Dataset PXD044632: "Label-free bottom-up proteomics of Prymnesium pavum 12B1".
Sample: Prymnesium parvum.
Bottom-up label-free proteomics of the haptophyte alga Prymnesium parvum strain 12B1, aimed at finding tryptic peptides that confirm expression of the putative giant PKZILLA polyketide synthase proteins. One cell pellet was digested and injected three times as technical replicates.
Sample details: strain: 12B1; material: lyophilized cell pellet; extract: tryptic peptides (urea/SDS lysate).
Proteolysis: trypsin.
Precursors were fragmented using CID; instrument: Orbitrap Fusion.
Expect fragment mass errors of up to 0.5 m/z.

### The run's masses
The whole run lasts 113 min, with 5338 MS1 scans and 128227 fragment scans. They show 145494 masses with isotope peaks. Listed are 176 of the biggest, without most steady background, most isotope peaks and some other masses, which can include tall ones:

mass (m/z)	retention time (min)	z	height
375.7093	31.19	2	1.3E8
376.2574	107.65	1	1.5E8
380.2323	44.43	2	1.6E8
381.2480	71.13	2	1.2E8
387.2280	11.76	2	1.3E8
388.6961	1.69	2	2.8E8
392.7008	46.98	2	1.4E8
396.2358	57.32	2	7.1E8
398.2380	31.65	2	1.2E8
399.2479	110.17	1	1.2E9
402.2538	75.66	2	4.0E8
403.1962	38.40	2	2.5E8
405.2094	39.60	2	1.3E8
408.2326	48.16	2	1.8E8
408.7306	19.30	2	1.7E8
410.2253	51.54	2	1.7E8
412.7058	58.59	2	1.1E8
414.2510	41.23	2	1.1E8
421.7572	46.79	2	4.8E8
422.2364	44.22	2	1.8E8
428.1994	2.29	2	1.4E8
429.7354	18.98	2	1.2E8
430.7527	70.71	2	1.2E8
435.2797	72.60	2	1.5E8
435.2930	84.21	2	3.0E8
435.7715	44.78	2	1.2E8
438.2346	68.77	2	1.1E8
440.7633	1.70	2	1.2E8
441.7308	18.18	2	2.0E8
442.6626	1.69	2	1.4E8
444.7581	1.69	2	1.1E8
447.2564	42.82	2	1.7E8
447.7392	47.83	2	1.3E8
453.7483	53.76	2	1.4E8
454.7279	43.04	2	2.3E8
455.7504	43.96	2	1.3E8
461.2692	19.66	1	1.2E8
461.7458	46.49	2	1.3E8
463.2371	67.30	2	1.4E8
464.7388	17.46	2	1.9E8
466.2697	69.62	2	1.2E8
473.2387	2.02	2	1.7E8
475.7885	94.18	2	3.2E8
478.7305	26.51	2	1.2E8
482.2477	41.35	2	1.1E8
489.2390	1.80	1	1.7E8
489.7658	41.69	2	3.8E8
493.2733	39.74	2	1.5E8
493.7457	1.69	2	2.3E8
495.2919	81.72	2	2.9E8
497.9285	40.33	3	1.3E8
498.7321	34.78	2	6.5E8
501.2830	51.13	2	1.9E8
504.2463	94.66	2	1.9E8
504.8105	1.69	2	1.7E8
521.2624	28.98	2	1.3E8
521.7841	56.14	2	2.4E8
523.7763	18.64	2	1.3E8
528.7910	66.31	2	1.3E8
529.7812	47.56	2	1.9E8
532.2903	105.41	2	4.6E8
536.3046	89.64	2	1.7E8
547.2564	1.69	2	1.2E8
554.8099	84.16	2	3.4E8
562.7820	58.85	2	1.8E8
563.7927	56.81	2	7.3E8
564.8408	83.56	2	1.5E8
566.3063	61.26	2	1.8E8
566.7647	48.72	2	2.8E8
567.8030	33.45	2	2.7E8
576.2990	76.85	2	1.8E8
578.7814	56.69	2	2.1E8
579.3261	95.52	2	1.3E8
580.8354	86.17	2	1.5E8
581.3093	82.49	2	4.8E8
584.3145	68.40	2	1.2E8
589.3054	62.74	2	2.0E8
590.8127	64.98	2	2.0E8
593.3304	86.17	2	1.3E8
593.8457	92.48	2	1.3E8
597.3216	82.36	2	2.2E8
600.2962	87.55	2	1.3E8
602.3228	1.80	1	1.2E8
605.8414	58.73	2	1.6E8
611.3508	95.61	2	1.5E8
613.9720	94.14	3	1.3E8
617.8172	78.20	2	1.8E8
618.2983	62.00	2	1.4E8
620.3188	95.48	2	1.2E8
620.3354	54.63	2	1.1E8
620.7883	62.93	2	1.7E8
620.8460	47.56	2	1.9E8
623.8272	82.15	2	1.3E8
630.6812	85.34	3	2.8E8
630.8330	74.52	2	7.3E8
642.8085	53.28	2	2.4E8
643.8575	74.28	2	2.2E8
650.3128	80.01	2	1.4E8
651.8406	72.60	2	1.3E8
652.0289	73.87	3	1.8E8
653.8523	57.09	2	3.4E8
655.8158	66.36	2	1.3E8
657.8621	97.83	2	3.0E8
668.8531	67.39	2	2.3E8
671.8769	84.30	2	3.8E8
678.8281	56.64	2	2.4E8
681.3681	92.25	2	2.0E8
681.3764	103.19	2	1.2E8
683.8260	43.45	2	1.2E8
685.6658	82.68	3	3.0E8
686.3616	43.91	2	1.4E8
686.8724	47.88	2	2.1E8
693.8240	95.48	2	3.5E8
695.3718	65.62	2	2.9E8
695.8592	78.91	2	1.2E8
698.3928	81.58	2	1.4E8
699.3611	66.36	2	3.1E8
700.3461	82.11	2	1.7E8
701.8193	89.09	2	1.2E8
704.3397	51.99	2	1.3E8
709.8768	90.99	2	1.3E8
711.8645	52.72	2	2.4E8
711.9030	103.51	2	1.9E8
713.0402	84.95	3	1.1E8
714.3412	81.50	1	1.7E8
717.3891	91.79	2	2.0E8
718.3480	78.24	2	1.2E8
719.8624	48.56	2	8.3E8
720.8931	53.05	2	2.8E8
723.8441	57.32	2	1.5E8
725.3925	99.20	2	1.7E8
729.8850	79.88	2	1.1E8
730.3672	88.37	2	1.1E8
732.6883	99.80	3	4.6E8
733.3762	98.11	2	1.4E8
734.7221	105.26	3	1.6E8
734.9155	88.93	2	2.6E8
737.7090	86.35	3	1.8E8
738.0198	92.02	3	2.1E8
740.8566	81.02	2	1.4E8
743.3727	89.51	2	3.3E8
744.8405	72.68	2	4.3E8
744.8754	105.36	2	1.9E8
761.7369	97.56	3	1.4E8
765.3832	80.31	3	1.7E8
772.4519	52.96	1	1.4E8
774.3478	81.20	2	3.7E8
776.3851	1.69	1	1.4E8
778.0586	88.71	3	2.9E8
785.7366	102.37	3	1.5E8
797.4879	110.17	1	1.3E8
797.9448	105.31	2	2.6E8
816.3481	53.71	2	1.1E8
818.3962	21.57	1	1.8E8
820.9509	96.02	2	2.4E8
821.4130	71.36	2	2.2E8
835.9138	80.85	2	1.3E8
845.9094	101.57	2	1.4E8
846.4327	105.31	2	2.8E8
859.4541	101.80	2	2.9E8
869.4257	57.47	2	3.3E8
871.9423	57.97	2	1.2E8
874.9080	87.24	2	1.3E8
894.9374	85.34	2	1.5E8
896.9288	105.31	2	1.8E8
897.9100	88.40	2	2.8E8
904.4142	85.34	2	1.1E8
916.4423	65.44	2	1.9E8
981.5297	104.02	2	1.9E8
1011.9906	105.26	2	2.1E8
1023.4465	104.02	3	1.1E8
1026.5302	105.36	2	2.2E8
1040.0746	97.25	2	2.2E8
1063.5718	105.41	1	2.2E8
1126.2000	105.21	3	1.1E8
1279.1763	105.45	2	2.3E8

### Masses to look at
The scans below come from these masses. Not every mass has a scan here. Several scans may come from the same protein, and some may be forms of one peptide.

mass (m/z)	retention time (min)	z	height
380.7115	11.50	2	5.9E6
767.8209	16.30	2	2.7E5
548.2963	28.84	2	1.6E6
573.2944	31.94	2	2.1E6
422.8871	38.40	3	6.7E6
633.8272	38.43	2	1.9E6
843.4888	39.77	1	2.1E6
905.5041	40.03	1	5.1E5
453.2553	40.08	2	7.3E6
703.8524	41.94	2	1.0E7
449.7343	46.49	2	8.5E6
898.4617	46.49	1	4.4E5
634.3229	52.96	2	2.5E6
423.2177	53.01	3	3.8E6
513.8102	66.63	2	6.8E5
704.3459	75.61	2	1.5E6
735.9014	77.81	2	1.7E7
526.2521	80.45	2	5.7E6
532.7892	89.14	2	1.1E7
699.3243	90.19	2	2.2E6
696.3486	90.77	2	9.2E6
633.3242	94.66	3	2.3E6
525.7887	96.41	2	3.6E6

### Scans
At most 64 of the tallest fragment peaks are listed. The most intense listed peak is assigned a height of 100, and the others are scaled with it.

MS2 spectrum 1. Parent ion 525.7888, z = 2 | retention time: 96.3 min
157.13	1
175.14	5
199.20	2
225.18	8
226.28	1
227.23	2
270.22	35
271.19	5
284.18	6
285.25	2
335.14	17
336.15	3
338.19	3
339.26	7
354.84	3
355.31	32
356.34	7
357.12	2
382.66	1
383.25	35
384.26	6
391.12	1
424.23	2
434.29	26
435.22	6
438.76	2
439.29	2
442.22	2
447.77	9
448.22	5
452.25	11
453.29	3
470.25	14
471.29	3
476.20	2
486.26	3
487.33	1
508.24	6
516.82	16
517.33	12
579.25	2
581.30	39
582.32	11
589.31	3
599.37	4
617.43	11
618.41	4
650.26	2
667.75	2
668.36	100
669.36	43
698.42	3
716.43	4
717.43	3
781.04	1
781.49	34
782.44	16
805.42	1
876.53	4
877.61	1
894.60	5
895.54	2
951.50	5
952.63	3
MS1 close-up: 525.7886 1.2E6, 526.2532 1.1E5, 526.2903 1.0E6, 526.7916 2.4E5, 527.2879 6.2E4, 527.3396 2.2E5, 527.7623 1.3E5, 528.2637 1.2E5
Sequences that fit:
1. VGLLSFVC(cam)R | secure
Peaks accounted for:
668.36  y5
669.36  y5 M+1
581.30  y4
270.22  b3
383.25  b4
781.49  y6
355.31  a4
434.29  y3
335.14  y2
516.82  precursor-H2O^2
782.44  y6 M+1
470.25  b5
617.43  b6
582.32  y4 M+1
452.25  b5-H2O
447.77  y7^2
384.26  b4 M+1
435.22  y3 M+1
951.50  y8
175.14  y1
894.60  y7
716.43  b7
599.37  b6-H2O
618.41  b6 M+1
471.29  b5 M+1
698.42  b7-H2O
453.29  b5-H2O M+1
952.63  y8 M+1
895.54  y7 M+1

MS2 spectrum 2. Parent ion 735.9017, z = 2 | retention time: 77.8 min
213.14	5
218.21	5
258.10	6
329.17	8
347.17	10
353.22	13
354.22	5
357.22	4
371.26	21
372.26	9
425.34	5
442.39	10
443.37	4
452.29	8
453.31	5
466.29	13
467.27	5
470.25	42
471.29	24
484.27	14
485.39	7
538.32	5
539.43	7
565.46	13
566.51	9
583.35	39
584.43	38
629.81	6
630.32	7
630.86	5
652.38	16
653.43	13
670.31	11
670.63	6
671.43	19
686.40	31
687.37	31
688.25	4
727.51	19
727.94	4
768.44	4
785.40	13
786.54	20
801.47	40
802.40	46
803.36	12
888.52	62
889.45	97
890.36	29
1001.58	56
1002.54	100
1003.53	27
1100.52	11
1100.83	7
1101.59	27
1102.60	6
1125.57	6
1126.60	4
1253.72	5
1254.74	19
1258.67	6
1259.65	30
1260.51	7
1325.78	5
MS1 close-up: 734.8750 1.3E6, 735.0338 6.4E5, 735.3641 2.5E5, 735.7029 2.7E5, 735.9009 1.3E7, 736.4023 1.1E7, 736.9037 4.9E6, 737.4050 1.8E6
Sequences that fit:
1. IVSAVLSDPELEAK | secure
Peaks accounted for:
888.52  y8
1001.58  y9
470.25  b5
801.47  y7
583.35  b6
686.40  y6
371.26  b4
652.38  b7-H2O
565.46  b6-H2O
353.22  b4-H2O
785.40  b8
670.31  b7 or y13-H2O^2
1100.52  y10
442.39  a5
347.17  y3
452.29  b5-H2O
329.17  y3-H2O
629.81  y12^2
1258.67  y12
218.21  y2
1253.72  b12
213.14  b2
768.44  b8-NH3

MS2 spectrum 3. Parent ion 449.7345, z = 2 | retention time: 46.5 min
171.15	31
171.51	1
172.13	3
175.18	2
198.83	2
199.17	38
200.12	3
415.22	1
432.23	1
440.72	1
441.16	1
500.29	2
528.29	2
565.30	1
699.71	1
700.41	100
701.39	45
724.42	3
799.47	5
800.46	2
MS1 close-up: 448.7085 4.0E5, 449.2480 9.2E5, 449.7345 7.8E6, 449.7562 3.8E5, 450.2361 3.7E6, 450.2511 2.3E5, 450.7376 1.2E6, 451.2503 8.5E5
Sequences that fit:
1. VVGDFYAK | probable
Peaks accounted for:
700.41  y6
701.39  y6 M+1
199.17  b2
171.15  a2
799.47  y7
724.42  a7
800.46  y7 M+1
500.29  b5-H2O

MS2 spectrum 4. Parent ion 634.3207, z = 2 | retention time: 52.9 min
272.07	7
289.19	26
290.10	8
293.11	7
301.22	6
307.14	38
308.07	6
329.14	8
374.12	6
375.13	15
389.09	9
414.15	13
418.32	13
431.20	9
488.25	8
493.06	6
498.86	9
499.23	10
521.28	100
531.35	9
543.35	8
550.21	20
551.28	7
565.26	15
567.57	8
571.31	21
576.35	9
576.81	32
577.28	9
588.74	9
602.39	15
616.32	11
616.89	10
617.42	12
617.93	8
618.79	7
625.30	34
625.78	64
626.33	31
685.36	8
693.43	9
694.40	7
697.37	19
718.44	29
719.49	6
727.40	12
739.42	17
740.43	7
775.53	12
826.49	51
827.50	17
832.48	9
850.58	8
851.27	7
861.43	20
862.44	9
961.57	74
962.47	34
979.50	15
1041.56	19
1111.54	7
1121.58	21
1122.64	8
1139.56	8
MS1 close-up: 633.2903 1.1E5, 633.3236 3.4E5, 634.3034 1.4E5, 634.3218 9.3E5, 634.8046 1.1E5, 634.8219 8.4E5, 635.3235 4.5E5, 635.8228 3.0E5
Sequences that fit:
1. N(deam)GVGISHALENR | probable
Peaks accounted for:
961.57  b10-H2O
625.78  precursor-H2O^2
826.49  y7
962.47  b10-H2O M+1
576.81  y11^2
289.19  y2
827.50  y7 M+1
739.42  y6
979.50  b10
602.39  y5
418.32  y3
498.86  y9^2
531.35  y4
832.48  b9-H2O
850.58  b9
329.14  b4
740.43  y6 M+1
301.22  a4

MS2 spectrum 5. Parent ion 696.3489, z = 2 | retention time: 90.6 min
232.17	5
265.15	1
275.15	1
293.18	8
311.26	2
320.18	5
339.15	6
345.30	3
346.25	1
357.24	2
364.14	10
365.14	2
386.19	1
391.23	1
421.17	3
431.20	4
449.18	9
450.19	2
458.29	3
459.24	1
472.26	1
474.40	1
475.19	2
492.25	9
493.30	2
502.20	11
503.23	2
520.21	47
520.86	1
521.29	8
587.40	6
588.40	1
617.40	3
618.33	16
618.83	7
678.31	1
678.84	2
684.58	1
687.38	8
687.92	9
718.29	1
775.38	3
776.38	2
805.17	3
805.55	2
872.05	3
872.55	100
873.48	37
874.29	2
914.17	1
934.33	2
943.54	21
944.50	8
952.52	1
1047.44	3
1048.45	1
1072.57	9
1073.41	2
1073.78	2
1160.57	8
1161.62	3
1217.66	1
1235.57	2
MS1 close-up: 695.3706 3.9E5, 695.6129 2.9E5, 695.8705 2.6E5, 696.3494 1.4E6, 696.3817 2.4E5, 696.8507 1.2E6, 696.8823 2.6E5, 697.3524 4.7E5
Sequences that fit:
1. GVYEAPGMELLGR | secure
Peaks accounted for:
872.55  y8
520.21  b5
873.48  y8 M+1
943.54  y9
618.33  y11^2
502.20  b5-H2O
492.25  a5
449.18  b4
1072.57  y10
944.50  y9 M+1
687.38  precursor-H2O^2
1160.57  b11
587.40  y5
320.18  b3
232.17  y2
431.20  b4-H2O
458.29  y4
617.40  b6
775.38  y7
421.17  a4
1161.62  b11 M+1
345.30  y3
1047.44  b10
1235.57  y11
934.33  b9
1073.41  y10 M+1
503.23  b5-H2O M+1
450.19  b4 M+1
459.24  y4 M+1
588.40  y5 M+1
1048.45  b10 M+1

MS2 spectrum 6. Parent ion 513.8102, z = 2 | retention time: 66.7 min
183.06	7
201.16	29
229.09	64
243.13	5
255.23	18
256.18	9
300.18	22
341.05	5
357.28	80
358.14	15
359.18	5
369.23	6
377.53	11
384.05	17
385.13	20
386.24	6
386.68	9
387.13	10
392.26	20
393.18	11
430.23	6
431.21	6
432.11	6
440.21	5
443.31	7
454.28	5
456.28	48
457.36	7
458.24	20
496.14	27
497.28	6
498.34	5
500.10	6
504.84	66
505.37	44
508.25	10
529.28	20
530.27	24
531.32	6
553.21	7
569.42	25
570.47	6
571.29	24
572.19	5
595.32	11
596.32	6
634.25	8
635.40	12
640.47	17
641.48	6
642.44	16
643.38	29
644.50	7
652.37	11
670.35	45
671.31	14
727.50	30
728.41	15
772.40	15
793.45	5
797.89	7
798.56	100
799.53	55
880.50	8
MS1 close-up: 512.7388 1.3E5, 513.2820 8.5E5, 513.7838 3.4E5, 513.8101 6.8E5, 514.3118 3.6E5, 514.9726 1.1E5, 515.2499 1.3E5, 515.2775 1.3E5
Sequences that fit:
1. VEASALVPLK | secure
Peaks accounted for:
798.56  y8
357.28  y3
504.84  precursor-H2O^2
229.09  b2
799.53  y8 M+1
456.28  y4
670.35  b7
727.50  y7
201.16  a2
569.42  y5
571.29  b6
300.18  b3
458.24  b5
640.47  y6
642.44  a7
728.41  y7 M+1
358.14  y3 M+1
671.31  b7 M+1
652.37  b7-H2O
387.13  b4
880.50  b9
553.21  b6-H2O
457.36  y4 M+1
430.23  a5
570.47  y5 M+1
641.48  y6 M+1
369.23  b4-H2O
440.21  b5-H2O
572.19  b6 M+1
243.13  y2-NH3

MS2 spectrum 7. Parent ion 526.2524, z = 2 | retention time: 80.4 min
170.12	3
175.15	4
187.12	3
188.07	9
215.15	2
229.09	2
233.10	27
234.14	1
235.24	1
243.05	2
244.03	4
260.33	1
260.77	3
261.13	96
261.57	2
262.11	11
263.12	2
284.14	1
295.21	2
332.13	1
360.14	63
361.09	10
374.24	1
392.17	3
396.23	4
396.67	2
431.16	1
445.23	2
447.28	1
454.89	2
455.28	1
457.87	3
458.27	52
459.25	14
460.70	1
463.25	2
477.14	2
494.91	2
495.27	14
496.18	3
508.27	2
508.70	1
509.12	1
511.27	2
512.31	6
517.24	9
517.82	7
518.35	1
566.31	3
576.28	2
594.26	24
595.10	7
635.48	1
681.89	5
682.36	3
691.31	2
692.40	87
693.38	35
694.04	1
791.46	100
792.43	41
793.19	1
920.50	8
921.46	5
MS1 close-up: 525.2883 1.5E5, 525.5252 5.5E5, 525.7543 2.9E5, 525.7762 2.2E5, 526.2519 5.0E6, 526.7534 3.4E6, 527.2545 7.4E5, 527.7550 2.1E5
Sequences that fit:
1. MEVYAPWR | secure
Peaks accounted for:
791.46  y6
261.13  b2
692.40  y5
360.14  b3
458.27  y3
792.43  y6 M+1
693.38  y5 M+1
233.10  a2
594.26  b5
459.25  y3 M+1
495.27  a4
517.24  precursor-H2O^2
920.50  y7
595.10  b5 M+1
512.31  y4-NH3
921.46  y7 M+1
175.15  y1
396.23  y6^2
566.31  a5
243.05  b2-H2O
576.28  b5-H2O

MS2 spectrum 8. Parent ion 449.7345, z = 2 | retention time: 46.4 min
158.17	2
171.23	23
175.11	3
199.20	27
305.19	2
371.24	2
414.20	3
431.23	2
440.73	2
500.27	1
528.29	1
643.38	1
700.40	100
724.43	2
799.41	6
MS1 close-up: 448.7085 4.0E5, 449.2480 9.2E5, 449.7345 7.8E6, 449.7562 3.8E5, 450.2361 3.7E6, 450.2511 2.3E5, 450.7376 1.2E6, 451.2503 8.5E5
Same precursor as scan 3 and at about the same time. Recurring here: scan 3's b2, y6 and y7.
Sequences that fit:
1. VVGDFYAK | secure
Peaks accounted for:
700.40  y6
199.20  b2
171.23  a2
799.41  y7
371.24  b4
500.27  b5-H2O

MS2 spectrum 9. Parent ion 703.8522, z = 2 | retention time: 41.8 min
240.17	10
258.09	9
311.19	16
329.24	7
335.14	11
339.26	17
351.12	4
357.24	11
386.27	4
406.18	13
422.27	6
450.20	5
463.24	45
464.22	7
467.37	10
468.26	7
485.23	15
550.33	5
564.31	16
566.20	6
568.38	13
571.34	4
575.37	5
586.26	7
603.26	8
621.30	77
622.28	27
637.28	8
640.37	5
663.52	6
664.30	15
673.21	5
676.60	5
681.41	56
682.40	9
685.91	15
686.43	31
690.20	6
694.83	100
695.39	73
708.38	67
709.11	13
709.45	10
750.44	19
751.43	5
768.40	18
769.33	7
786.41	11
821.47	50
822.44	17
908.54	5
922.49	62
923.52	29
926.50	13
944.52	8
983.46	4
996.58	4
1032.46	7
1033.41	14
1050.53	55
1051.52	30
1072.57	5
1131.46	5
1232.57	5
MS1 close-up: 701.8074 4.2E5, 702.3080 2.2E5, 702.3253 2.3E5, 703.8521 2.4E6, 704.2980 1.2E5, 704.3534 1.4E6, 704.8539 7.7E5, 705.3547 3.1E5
Sequences that fit:
1. VGTVQTLSGTGAC(cam)R | secure
Peaks accounted for:
694.83  precursor-H2O^2
621.30  y6
708.38  y7
922.49  y9
681.41  b7-H2O
1050.53  y10
821.47  y8
463.24  y4
1051.52  y10 M+1
923.52  y9 M+1
622.28  y6 M+1
768.40  b8-H2O
339.26  b4-H2O
822.44  y8 M+1
564.31  y5
485.23  b5
1033.41  y10-NH3
926.50  b10-H2O
406.18  y3
568.38  b6-H2O
335.14  y2
357.24  b4
786.41  b8
467.37  b5-H2O
240.17  b3-H2O
258.09  b3
603.26  y6-H2O
944.52  b10
1032.46  y10-H2O
586.26  b6
329.24  a4
464.22  y4 M+1
769.33  b8-H2O M+1
1072.57  b12
575.37  y11^2
983.46  b11-H2O

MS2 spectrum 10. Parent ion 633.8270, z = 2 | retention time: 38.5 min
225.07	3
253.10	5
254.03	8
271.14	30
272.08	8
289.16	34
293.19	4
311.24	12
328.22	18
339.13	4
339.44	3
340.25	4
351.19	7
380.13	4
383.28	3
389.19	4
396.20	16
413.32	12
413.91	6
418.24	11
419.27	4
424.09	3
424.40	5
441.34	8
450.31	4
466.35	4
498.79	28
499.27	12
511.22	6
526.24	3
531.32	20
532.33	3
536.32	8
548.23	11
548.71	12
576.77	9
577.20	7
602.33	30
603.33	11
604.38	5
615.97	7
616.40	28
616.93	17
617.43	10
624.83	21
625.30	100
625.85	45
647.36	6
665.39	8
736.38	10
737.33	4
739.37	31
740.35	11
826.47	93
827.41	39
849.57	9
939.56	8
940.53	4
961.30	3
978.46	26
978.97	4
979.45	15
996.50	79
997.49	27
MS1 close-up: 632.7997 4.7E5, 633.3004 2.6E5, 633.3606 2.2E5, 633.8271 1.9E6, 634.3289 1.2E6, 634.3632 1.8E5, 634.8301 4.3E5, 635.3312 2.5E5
Relative to scan 4, this peptide measures about 0.99 Da lighter. Shared peaks include scan 4's y2, y3, y4, y5, y6, y7, y9^2 and y11^2.
Sequences that fit:
1. NGVGISHALENR | secure
Peaks accounted for:
625.30  precursor-H2O^2
826.47  y7
996.50  y9
827.41  y7 M+1
289.16  y2
739.37  y6
271.14  b3
602.33  y5
498.79  y9^2
997.49  y9 M+1
978.46  b10
531.32  y4
328.22  b4
413.32  a5
311.24  b4-NH3
418.24  y3
603.33  y5 M+1
740.35  y6 M+1
548.23  y10^2
736.38  b8
576.77  y11^2
849.57  b9
939.56  y8
254.03  b3-NH3
665.39  b7
441.34  b5
511.22  b6-NH3
647.36  b7-H2O
413.91  y7^2
253.10  b3-H2O
737.33  b8 M+1
419.27  y3 M+1
940.53  y8 M+1
532.33  y4 M+1

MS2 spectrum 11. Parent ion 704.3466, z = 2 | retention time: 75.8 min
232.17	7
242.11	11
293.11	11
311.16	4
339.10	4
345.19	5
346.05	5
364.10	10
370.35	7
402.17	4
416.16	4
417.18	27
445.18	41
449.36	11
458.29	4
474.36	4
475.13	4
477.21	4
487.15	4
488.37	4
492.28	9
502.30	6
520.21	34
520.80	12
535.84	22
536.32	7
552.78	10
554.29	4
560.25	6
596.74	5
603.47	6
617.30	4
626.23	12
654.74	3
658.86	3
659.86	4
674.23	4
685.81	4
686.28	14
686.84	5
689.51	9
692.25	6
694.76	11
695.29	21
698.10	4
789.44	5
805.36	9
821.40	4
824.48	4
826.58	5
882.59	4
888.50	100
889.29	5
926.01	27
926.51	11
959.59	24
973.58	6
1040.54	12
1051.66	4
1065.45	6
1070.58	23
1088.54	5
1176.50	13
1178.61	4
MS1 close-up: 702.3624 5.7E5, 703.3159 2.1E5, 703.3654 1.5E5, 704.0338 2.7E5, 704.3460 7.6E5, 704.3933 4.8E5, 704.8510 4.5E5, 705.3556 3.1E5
Compared with scan 5, the neutral mass is about 16.00 Da heavier. Recurring here: that scan's b4, b5, b6, y2, y3 and y4. Moved by the same mass, divided by the ion's charge: that scan's b11 to 1176.50, y8 to 888.50, y9 to 959.59, y10 to 1088.54, y11^2 to 626.23.
Sequences that fit:
1. GVYEAPGM(ox)ELLGR | secure
Peaks accounted for:
888.50  y8
445.18  y8^2
520.21  b5
959.59  y9
1070.58  y10-H2O
535.84  y10-H2O^2
695.29  precursor-H2O^2
1176.50  b11
626.23  y11^2
449.36  b4
492.28  a5
232.17  y2
502.30  b5-H2O
345.19  y3
1088.54  y10
674.23  b7
617.30  b6
458.29  y4
821.40  b8

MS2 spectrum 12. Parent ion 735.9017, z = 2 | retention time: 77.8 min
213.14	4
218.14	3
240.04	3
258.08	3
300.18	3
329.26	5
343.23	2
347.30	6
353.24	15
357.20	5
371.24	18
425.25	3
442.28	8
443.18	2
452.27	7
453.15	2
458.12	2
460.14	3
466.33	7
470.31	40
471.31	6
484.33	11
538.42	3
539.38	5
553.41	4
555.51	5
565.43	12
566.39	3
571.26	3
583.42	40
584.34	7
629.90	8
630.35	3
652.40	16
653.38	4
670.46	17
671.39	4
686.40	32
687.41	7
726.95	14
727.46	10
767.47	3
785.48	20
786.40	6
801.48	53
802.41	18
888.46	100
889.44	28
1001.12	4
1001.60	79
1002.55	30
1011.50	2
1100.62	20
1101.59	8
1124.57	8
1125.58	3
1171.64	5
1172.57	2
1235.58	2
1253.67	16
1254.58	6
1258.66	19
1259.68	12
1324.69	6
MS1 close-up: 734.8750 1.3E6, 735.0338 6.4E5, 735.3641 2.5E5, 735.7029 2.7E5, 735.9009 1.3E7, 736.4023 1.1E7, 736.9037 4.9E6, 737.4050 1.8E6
The same precursor as scan 2 and at about the same time. The peaks in common include scan 2's y3, y6, y7, y8, y9, y10, y12 and y12^2.
Sequences that fit:
1. IVSAVLSDPELEAK | secure
Peaks accounted for:
888.46  y8
1001.60  y9
801.48  y7
583.42  b6
470.31  b5
686.40  y6
1002.55  y9 M+1
889.44  y8 M+1
785.48  b8
1100.62  y10
1258.66  y12
371.24  b4
802.41  y7 M+1
670.46  b7
1253.67  b12
652.40  b7-H2O
353.24  b4-H2O
726.95  precursor-H2O^2
1259.68  y12 M+1
565.43  b6-H2O
442.28  y4-H2O or a5
1101.59  y10 M+1
629.90  y12^2
1124.57  b11
687.41  y6 M+1
584.34  b6 M+1
452.27  b5-H2O
1324.69  b13
347.30  y3
1254.58  b12 M+1
471.31  b5 M+1
786.40  b8 M+1
329.26  y3-H2O
555.51  a6
1171.64  y11
213.14  b2
671.39  b7 M+1
653.38  b7-H2O M+1
1125.58  b11 M+1
300.18  b3
767.47  b8-H2O
218.14  y2
571.26  y5-H2O
343.23  a4
1172.57  y11 M+1
1011.50  b10
453.15  b5-H2O M+1

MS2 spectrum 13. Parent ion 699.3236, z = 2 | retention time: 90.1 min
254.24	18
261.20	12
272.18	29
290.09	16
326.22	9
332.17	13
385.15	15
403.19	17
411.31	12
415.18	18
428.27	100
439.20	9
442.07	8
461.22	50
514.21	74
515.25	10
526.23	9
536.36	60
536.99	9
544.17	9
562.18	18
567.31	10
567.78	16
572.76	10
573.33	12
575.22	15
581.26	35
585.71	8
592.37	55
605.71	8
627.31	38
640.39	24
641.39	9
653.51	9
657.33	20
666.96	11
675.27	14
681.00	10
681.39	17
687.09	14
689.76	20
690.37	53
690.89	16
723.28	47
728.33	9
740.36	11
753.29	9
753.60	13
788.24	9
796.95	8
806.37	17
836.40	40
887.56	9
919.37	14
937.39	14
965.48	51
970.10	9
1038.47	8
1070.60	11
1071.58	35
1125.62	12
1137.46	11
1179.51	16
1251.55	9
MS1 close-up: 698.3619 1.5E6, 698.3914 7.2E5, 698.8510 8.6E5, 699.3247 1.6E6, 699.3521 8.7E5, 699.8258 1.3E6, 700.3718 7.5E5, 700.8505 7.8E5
Sequences that fit:
1. MSTIELMMEANK | secure
Peaks accounted for:
592.37  y5
690.37  precursor-H2O^2
965.48  y8
461.22  y4
723.28  y6
836.40  y7
657.33  b6-H2O
415.18  b4-H2O
562.18  b5
806.37  b7
1179.51  y10
575.22  y5-NH3
675.27  b6
919.37  b8-H2O
937.39  b8
332.17  y3
261.20  y2
1137.46  b10
1251.55  b11
544.17  b5-H2O
1038.47  a9

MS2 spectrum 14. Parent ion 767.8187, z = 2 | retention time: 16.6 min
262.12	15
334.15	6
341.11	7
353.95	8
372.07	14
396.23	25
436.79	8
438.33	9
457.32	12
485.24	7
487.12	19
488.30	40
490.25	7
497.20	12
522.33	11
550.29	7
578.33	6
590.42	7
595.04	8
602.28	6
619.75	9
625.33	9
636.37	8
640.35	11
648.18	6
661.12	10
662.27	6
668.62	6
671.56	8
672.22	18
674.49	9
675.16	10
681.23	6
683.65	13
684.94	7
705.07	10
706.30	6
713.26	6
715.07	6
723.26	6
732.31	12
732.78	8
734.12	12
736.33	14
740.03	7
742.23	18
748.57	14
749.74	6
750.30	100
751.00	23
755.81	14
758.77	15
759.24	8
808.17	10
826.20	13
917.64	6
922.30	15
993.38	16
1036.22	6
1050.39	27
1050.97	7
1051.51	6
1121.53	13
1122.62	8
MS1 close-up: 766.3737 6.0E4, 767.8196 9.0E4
Sequences that fit:
1. IDGGAAGANDDNSDSR | probable
Peaks accounted for:
488.30  y9-H2O^2
1050.39  y10
396.23  b5-H2O
993.38  y9
922.30  y8
758.77  precursor-H2O^2
262.12  y2
1121.53  y11
457.32  a6
497.20  y9^2
808.17  y7
625.33  y13^2
1122.62  y11 M+1
485.24  b6
578.33  y5

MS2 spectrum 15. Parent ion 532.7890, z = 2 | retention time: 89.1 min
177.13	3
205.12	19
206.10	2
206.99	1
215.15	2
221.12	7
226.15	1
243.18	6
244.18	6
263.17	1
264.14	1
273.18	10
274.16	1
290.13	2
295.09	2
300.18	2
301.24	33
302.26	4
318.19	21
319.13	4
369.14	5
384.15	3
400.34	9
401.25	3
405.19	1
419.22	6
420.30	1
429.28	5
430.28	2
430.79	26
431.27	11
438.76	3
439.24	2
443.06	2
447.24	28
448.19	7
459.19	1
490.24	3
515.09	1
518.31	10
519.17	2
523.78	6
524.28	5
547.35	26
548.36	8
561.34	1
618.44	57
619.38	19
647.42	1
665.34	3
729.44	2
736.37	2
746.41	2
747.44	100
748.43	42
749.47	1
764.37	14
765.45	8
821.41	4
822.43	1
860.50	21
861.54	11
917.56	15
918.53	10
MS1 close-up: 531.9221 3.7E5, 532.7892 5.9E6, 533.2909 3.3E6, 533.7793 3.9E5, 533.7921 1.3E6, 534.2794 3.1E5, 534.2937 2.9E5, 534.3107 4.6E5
Sequences that fit:
1. FGIEAFVGPK | secure
Peaks accounted for:
747.44  y7
618.44  y6
748.43  y7 M+1
301.24  y3
447.24  b4
430.79  y8^2
547.35  y5
318.19  b3
860.50  y8
205.12  b2
619.38  y6 M+1
917.56  y9
764.37  b7
861.54  y8 M+1
518.31  b5
918.53  b9
400.34  y4
548.36  y5 M+1
765.45  b7 M+1
448.19  b4 M+1
419.22  a4
523.78  precursor-H2O^2
244.18  y2
429.28  b4-H2O
821.41  b8
490.24  a5
177.13  a2
401.25  y4 M+1
665.34  b6
290.13  a3
430.28  b4-H2O M+1
519.17  b5 M+1
822.43  b8 M+1

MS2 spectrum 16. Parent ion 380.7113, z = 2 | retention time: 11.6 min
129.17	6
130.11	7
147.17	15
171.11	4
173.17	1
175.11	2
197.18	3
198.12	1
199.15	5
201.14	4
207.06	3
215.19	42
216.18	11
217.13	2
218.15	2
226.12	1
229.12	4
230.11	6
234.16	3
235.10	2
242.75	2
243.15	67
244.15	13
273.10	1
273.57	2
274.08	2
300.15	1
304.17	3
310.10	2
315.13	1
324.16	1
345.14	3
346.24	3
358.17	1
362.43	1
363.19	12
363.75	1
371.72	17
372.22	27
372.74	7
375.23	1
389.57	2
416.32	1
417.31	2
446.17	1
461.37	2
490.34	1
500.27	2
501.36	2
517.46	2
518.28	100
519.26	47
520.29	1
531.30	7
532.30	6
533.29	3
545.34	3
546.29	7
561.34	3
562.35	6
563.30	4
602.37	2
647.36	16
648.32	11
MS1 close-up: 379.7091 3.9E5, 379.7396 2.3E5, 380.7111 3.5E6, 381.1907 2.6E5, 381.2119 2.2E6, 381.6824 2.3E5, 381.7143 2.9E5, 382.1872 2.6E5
Sequences that fit: no peptide assigned

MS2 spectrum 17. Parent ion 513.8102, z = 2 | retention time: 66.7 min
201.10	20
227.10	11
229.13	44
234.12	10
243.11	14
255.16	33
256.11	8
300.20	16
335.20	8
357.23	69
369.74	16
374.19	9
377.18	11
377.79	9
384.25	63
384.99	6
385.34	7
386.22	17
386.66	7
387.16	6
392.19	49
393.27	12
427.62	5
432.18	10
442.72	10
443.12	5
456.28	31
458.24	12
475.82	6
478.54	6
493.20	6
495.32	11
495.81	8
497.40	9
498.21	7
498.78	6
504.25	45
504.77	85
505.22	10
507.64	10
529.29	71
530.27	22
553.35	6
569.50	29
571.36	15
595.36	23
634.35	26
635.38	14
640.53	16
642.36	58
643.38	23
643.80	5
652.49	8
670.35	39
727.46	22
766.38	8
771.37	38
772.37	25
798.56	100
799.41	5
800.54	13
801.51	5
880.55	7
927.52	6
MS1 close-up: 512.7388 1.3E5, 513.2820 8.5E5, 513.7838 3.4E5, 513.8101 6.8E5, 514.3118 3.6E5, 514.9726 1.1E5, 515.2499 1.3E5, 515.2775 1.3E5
Same precursor as scan 6 and at about the same time. The peaks in common include scan 6's b7, b9, y3, y4, y5, y6, y7 and y8.
Sequences that fit:
1. VEASALVPLK | secure
Peaks accounted for:
798.56  y8
504.77  precursor-H2O^2
357.23  y3
229.13  b2
670.35  b7
456.28  y4
569.50  y5
727.46  y7
201.10  a2
300.20  b3
640.53  y6
571.36  b6
458.24  b5
652.49  b7-H2O
880.55  b9
553.35  b6-H2O
387.16  b4
927.52  y9
799.41  y8 M+1

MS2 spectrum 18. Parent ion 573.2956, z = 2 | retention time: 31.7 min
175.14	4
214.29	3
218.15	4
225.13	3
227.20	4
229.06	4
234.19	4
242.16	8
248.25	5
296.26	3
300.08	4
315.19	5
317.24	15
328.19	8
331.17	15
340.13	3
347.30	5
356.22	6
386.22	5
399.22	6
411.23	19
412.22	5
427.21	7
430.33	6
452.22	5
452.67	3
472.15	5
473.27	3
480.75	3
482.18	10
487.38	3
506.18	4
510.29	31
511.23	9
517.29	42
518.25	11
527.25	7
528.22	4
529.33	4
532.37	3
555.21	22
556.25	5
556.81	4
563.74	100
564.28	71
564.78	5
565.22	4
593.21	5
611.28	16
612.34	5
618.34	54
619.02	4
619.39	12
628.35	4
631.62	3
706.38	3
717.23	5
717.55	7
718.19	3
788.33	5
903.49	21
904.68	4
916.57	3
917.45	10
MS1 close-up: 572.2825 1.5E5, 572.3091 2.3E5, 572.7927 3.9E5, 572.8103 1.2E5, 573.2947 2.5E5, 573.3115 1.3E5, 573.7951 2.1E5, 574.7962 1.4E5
Sequences that fit: not identified

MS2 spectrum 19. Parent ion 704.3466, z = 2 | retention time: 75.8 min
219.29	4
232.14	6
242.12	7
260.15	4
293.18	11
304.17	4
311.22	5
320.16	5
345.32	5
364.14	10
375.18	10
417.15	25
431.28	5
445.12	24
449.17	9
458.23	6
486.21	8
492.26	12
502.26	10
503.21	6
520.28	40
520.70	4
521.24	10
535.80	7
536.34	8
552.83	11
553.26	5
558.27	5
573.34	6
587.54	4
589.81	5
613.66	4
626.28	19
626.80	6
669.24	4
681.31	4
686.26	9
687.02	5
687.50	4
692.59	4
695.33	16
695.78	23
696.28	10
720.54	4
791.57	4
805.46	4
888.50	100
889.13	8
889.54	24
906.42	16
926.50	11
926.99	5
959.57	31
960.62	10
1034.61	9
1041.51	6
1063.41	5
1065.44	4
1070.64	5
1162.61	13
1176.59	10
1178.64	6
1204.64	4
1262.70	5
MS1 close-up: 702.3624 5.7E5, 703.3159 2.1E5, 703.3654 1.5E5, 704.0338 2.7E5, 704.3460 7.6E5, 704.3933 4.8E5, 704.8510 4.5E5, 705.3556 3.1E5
Same precursor as scan 11 and at about the same time. The peaks in common include that scan's b5, b11, y2, y3, y4, y8, y9 and y11^2.
Sequences that fit:
1. GVYEAPGM(ox)ELLGR | secure
Peaks accounted for:
888.50  y8
520.28  b5
959.57  y9
626.28  y11^2
695.33  precursor-H2O^2
492.26  a5
960.62  y9 M+1
502.26  b5-H2O
1176.59  b11
449.17  b4
232.14  y2
458.23  y4
431.28  b4-H2O
1063.41  b10
345.32  y3
1070.64  y10-H2O
320.16  b3
791.57  y7

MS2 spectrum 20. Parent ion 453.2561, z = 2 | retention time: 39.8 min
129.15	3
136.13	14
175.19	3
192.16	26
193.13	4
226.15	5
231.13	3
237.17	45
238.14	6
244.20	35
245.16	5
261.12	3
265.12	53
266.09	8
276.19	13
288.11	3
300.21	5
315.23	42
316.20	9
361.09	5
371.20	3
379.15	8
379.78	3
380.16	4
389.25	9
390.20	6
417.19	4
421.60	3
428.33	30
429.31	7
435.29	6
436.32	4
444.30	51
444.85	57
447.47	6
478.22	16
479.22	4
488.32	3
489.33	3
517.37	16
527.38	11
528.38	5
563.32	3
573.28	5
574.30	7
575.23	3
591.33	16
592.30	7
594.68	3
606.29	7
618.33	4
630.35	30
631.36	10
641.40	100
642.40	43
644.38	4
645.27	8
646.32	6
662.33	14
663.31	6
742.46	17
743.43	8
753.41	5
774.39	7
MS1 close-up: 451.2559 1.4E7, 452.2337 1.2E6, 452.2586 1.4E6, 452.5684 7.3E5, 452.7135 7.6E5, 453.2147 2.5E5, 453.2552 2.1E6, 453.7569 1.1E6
Sequences that fit:
1. YTNVLAPK | secure
Peaks accounted for:
641.40  y6
265.12  b2
444.30  precursor-H2O^2
237.17  a2
642.40  y6 M+1
315.23  y3
244.20  y2
428.33  y4
742.46  y7
478.22  b4
591.33  b5
662.33  b6
527.38  y5
379.15  b3
645.27  b6-NH3
743.43  y7 M+1
429.31  y4 M+1
574.30  b5-NH3
592.30  b5 M+1
663.31  b6 M+1
573.28  b5-H2O
528.38  y5 M+1
361.09  b3-H2O
226.15  y2-H2O
644.38  b6-H2O
479.22  b4 M+1
129.15  y1-H2O
563.32  a5

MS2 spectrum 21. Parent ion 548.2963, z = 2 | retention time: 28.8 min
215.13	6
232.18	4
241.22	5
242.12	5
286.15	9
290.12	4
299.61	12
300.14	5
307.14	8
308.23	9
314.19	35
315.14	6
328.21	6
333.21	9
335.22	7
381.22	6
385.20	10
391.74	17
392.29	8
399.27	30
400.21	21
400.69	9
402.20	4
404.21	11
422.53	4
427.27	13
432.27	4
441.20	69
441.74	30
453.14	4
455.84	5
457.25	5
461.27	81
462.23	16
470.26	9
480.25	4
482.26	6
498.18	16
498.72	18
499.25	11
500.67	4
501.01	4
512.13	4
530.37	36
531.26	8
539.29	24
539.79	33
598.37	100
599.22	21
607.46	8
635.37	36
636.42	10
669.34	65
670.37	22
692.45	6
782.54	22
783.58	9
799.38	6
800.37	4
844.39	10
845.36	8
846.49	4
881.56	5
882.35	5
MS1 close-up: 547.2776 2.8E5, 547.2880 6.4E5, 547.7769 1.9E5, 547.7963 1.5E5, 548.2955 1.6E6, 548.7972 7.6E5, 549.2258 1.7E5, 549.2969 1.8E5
Sequences that fit:
1. VDVLAHGATGR | secure
Peaks accounted for:
598.37  y6
461.27  y5
441.20  y9^2
669.34  y7
635.37  b6
314.19  b3
539.79  precursor-H2O^2
399.27  a4
670.37  y7 M+1
782.54  y8
599.22  y6 M+1
498.72  y10^2
391.74  y8^2
462.23  y5 M+1
498.18  b5
427.27  b4
299.61  y6^2
404.21  y4
636.42  b6 M+1
333.21  y3
470.26  a5
286.15  a3
783.58  y8 M+1
335.22  y7^2
692.45  b7
881.56  y9
232.18  y2
480.25  b5-H2O

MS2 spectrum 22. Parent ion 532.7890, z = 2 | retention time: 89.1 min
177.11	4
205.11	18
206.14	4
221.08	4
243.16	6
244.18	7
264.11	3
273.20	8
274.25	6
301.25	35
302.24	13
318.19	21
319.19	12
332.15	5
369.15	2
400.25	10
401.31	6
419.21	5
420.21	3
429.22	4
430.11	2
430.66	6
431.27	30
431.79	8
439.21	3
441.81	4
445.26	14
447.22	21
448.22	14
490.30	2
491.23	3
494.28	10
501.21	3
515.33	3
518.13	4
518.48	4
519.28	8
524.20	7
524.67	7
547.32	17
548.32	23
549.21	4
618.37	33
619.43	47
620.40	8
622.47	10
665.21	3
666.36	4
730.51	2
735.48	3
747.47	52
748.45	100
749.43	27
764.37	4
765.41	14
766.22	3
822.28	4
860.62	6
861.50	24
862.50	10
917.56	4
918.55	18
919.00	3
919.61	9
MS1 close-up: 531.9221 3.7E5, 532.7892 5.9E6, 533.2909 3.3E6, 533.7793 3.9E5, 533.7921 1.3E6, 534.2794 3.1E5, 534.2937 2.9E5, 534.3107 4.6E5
Same precursor as scan 15 and at about the same time. Recurring here: that scan's y2, y3, y4, y5, y6, y7, y8 and y9.
Sequences that fit:
1. FGIEAFVGPK | secure
Peaks accounted for:
747.47  y7
301.25  y3
618.37  y6
447.22  b4
318.19  b3
205.11  b2
918.55  b9
547.32  y5
400.25  y4
244.18  y2
860.62  y8
419.21  a4
764.37  b7
429.22  b4-H2O
917.56  y9
177.11  a2
490.30  a5

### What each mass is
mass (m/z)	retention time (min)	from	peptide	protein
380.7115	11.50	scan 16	not assigned	-
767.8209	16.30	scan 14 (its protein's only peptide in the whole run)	IDGGAAGANDDNSDSR	Guanylate cyclase domain-containing protein (A0AB34J2G2) (rests on one peptide)
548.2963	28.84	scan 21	VDVLAHGATGR	argininosuccinate synthase (A0AB34IC99)
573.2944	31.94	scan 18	not assigned	-
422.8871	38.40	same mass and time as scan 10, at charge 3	NGVGISHALENR	argininosuccinate synthase (A0AB34IC99)
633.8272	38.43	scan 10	NGVGISHALENR	argininosuccinate synthase (A0AB34IC99)
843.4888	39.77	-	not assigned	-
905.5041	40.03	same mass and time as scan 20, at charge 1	YTNVLAPK	argininosuccinate synthase (A0AB34IC99)
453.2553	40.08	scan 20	YTNVLAPK	argininosuccinate synthase (A0AB34IC99)
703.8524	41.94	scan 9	VGTVQTLSGTGAC(cam)R	Aspartate aminotransferase (A0AB34JDE6)
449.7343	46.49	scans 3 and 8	VVGDFYAK	Aspartate aminotransferase (A0AB34JDE6)
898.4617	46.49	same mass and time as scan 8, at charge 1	VVGDFYAK	Aspartate aminotransferase (A0AB34JDE6)
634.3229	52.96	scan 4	N(deam)GVGISHALENR	argininosuccinate synthase (A0AB34IC99)
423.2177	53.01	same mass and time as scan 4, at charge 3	N(deam)GVGISHALENR	argininosuccinate synthase (A0AB34IC99)
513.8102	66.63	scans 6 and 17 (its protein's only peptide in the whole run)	VEASALVPLK	RWD domain-containing protein (A0AB34K7H0) (rests on one peptide)
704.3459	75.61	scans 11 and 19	GVYEAPGM(ox)ELLGR	argininosuccinate synthase (A0AB34IC99)
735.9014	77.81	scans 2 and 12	IVSAVLSDPELEAK	Aspartate aminotransferase (A0AB34JDE6)
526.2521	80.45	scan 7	MEVYAPWR	argininosuccinate synthase (A0AB34IC99)
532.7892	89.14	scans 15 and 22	FGIEAFVGPK	argininosuccinate synthase (A0AB34IC99)
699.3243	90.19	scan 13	MSTIELMMEANK	argininosuccinate synthase (A0AB34IC99)
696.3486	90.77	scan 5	GVYEAPGMELLGR	argininosuccinate synthase (A0AB34IC99)
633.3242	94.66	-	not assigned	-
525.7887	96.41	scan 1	VGLLSFVC(cam)R	Aspartate aminotransferase (A0AB34JDE6)

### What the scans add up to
- Scans 1, 2, 3, 8, 9 and 12: 4 peptides of Aspartate aminotransferase (AB1Y20_003355, A0AB34JDE6). These scans cover residues 122-143, 286-294 and 324-337 of its 428 residues.
- Scans 4, 5, 7, 10, 11, 13, 15, 19, 20, 21 and 22: 7 peptides of argininosuccinate synthase (AB1Y20_014531, A0AB34IC99). These scans cover residues 116-126, 136-151, 172-181, 245-256, 261-272 and 280-292 of its 419 residues.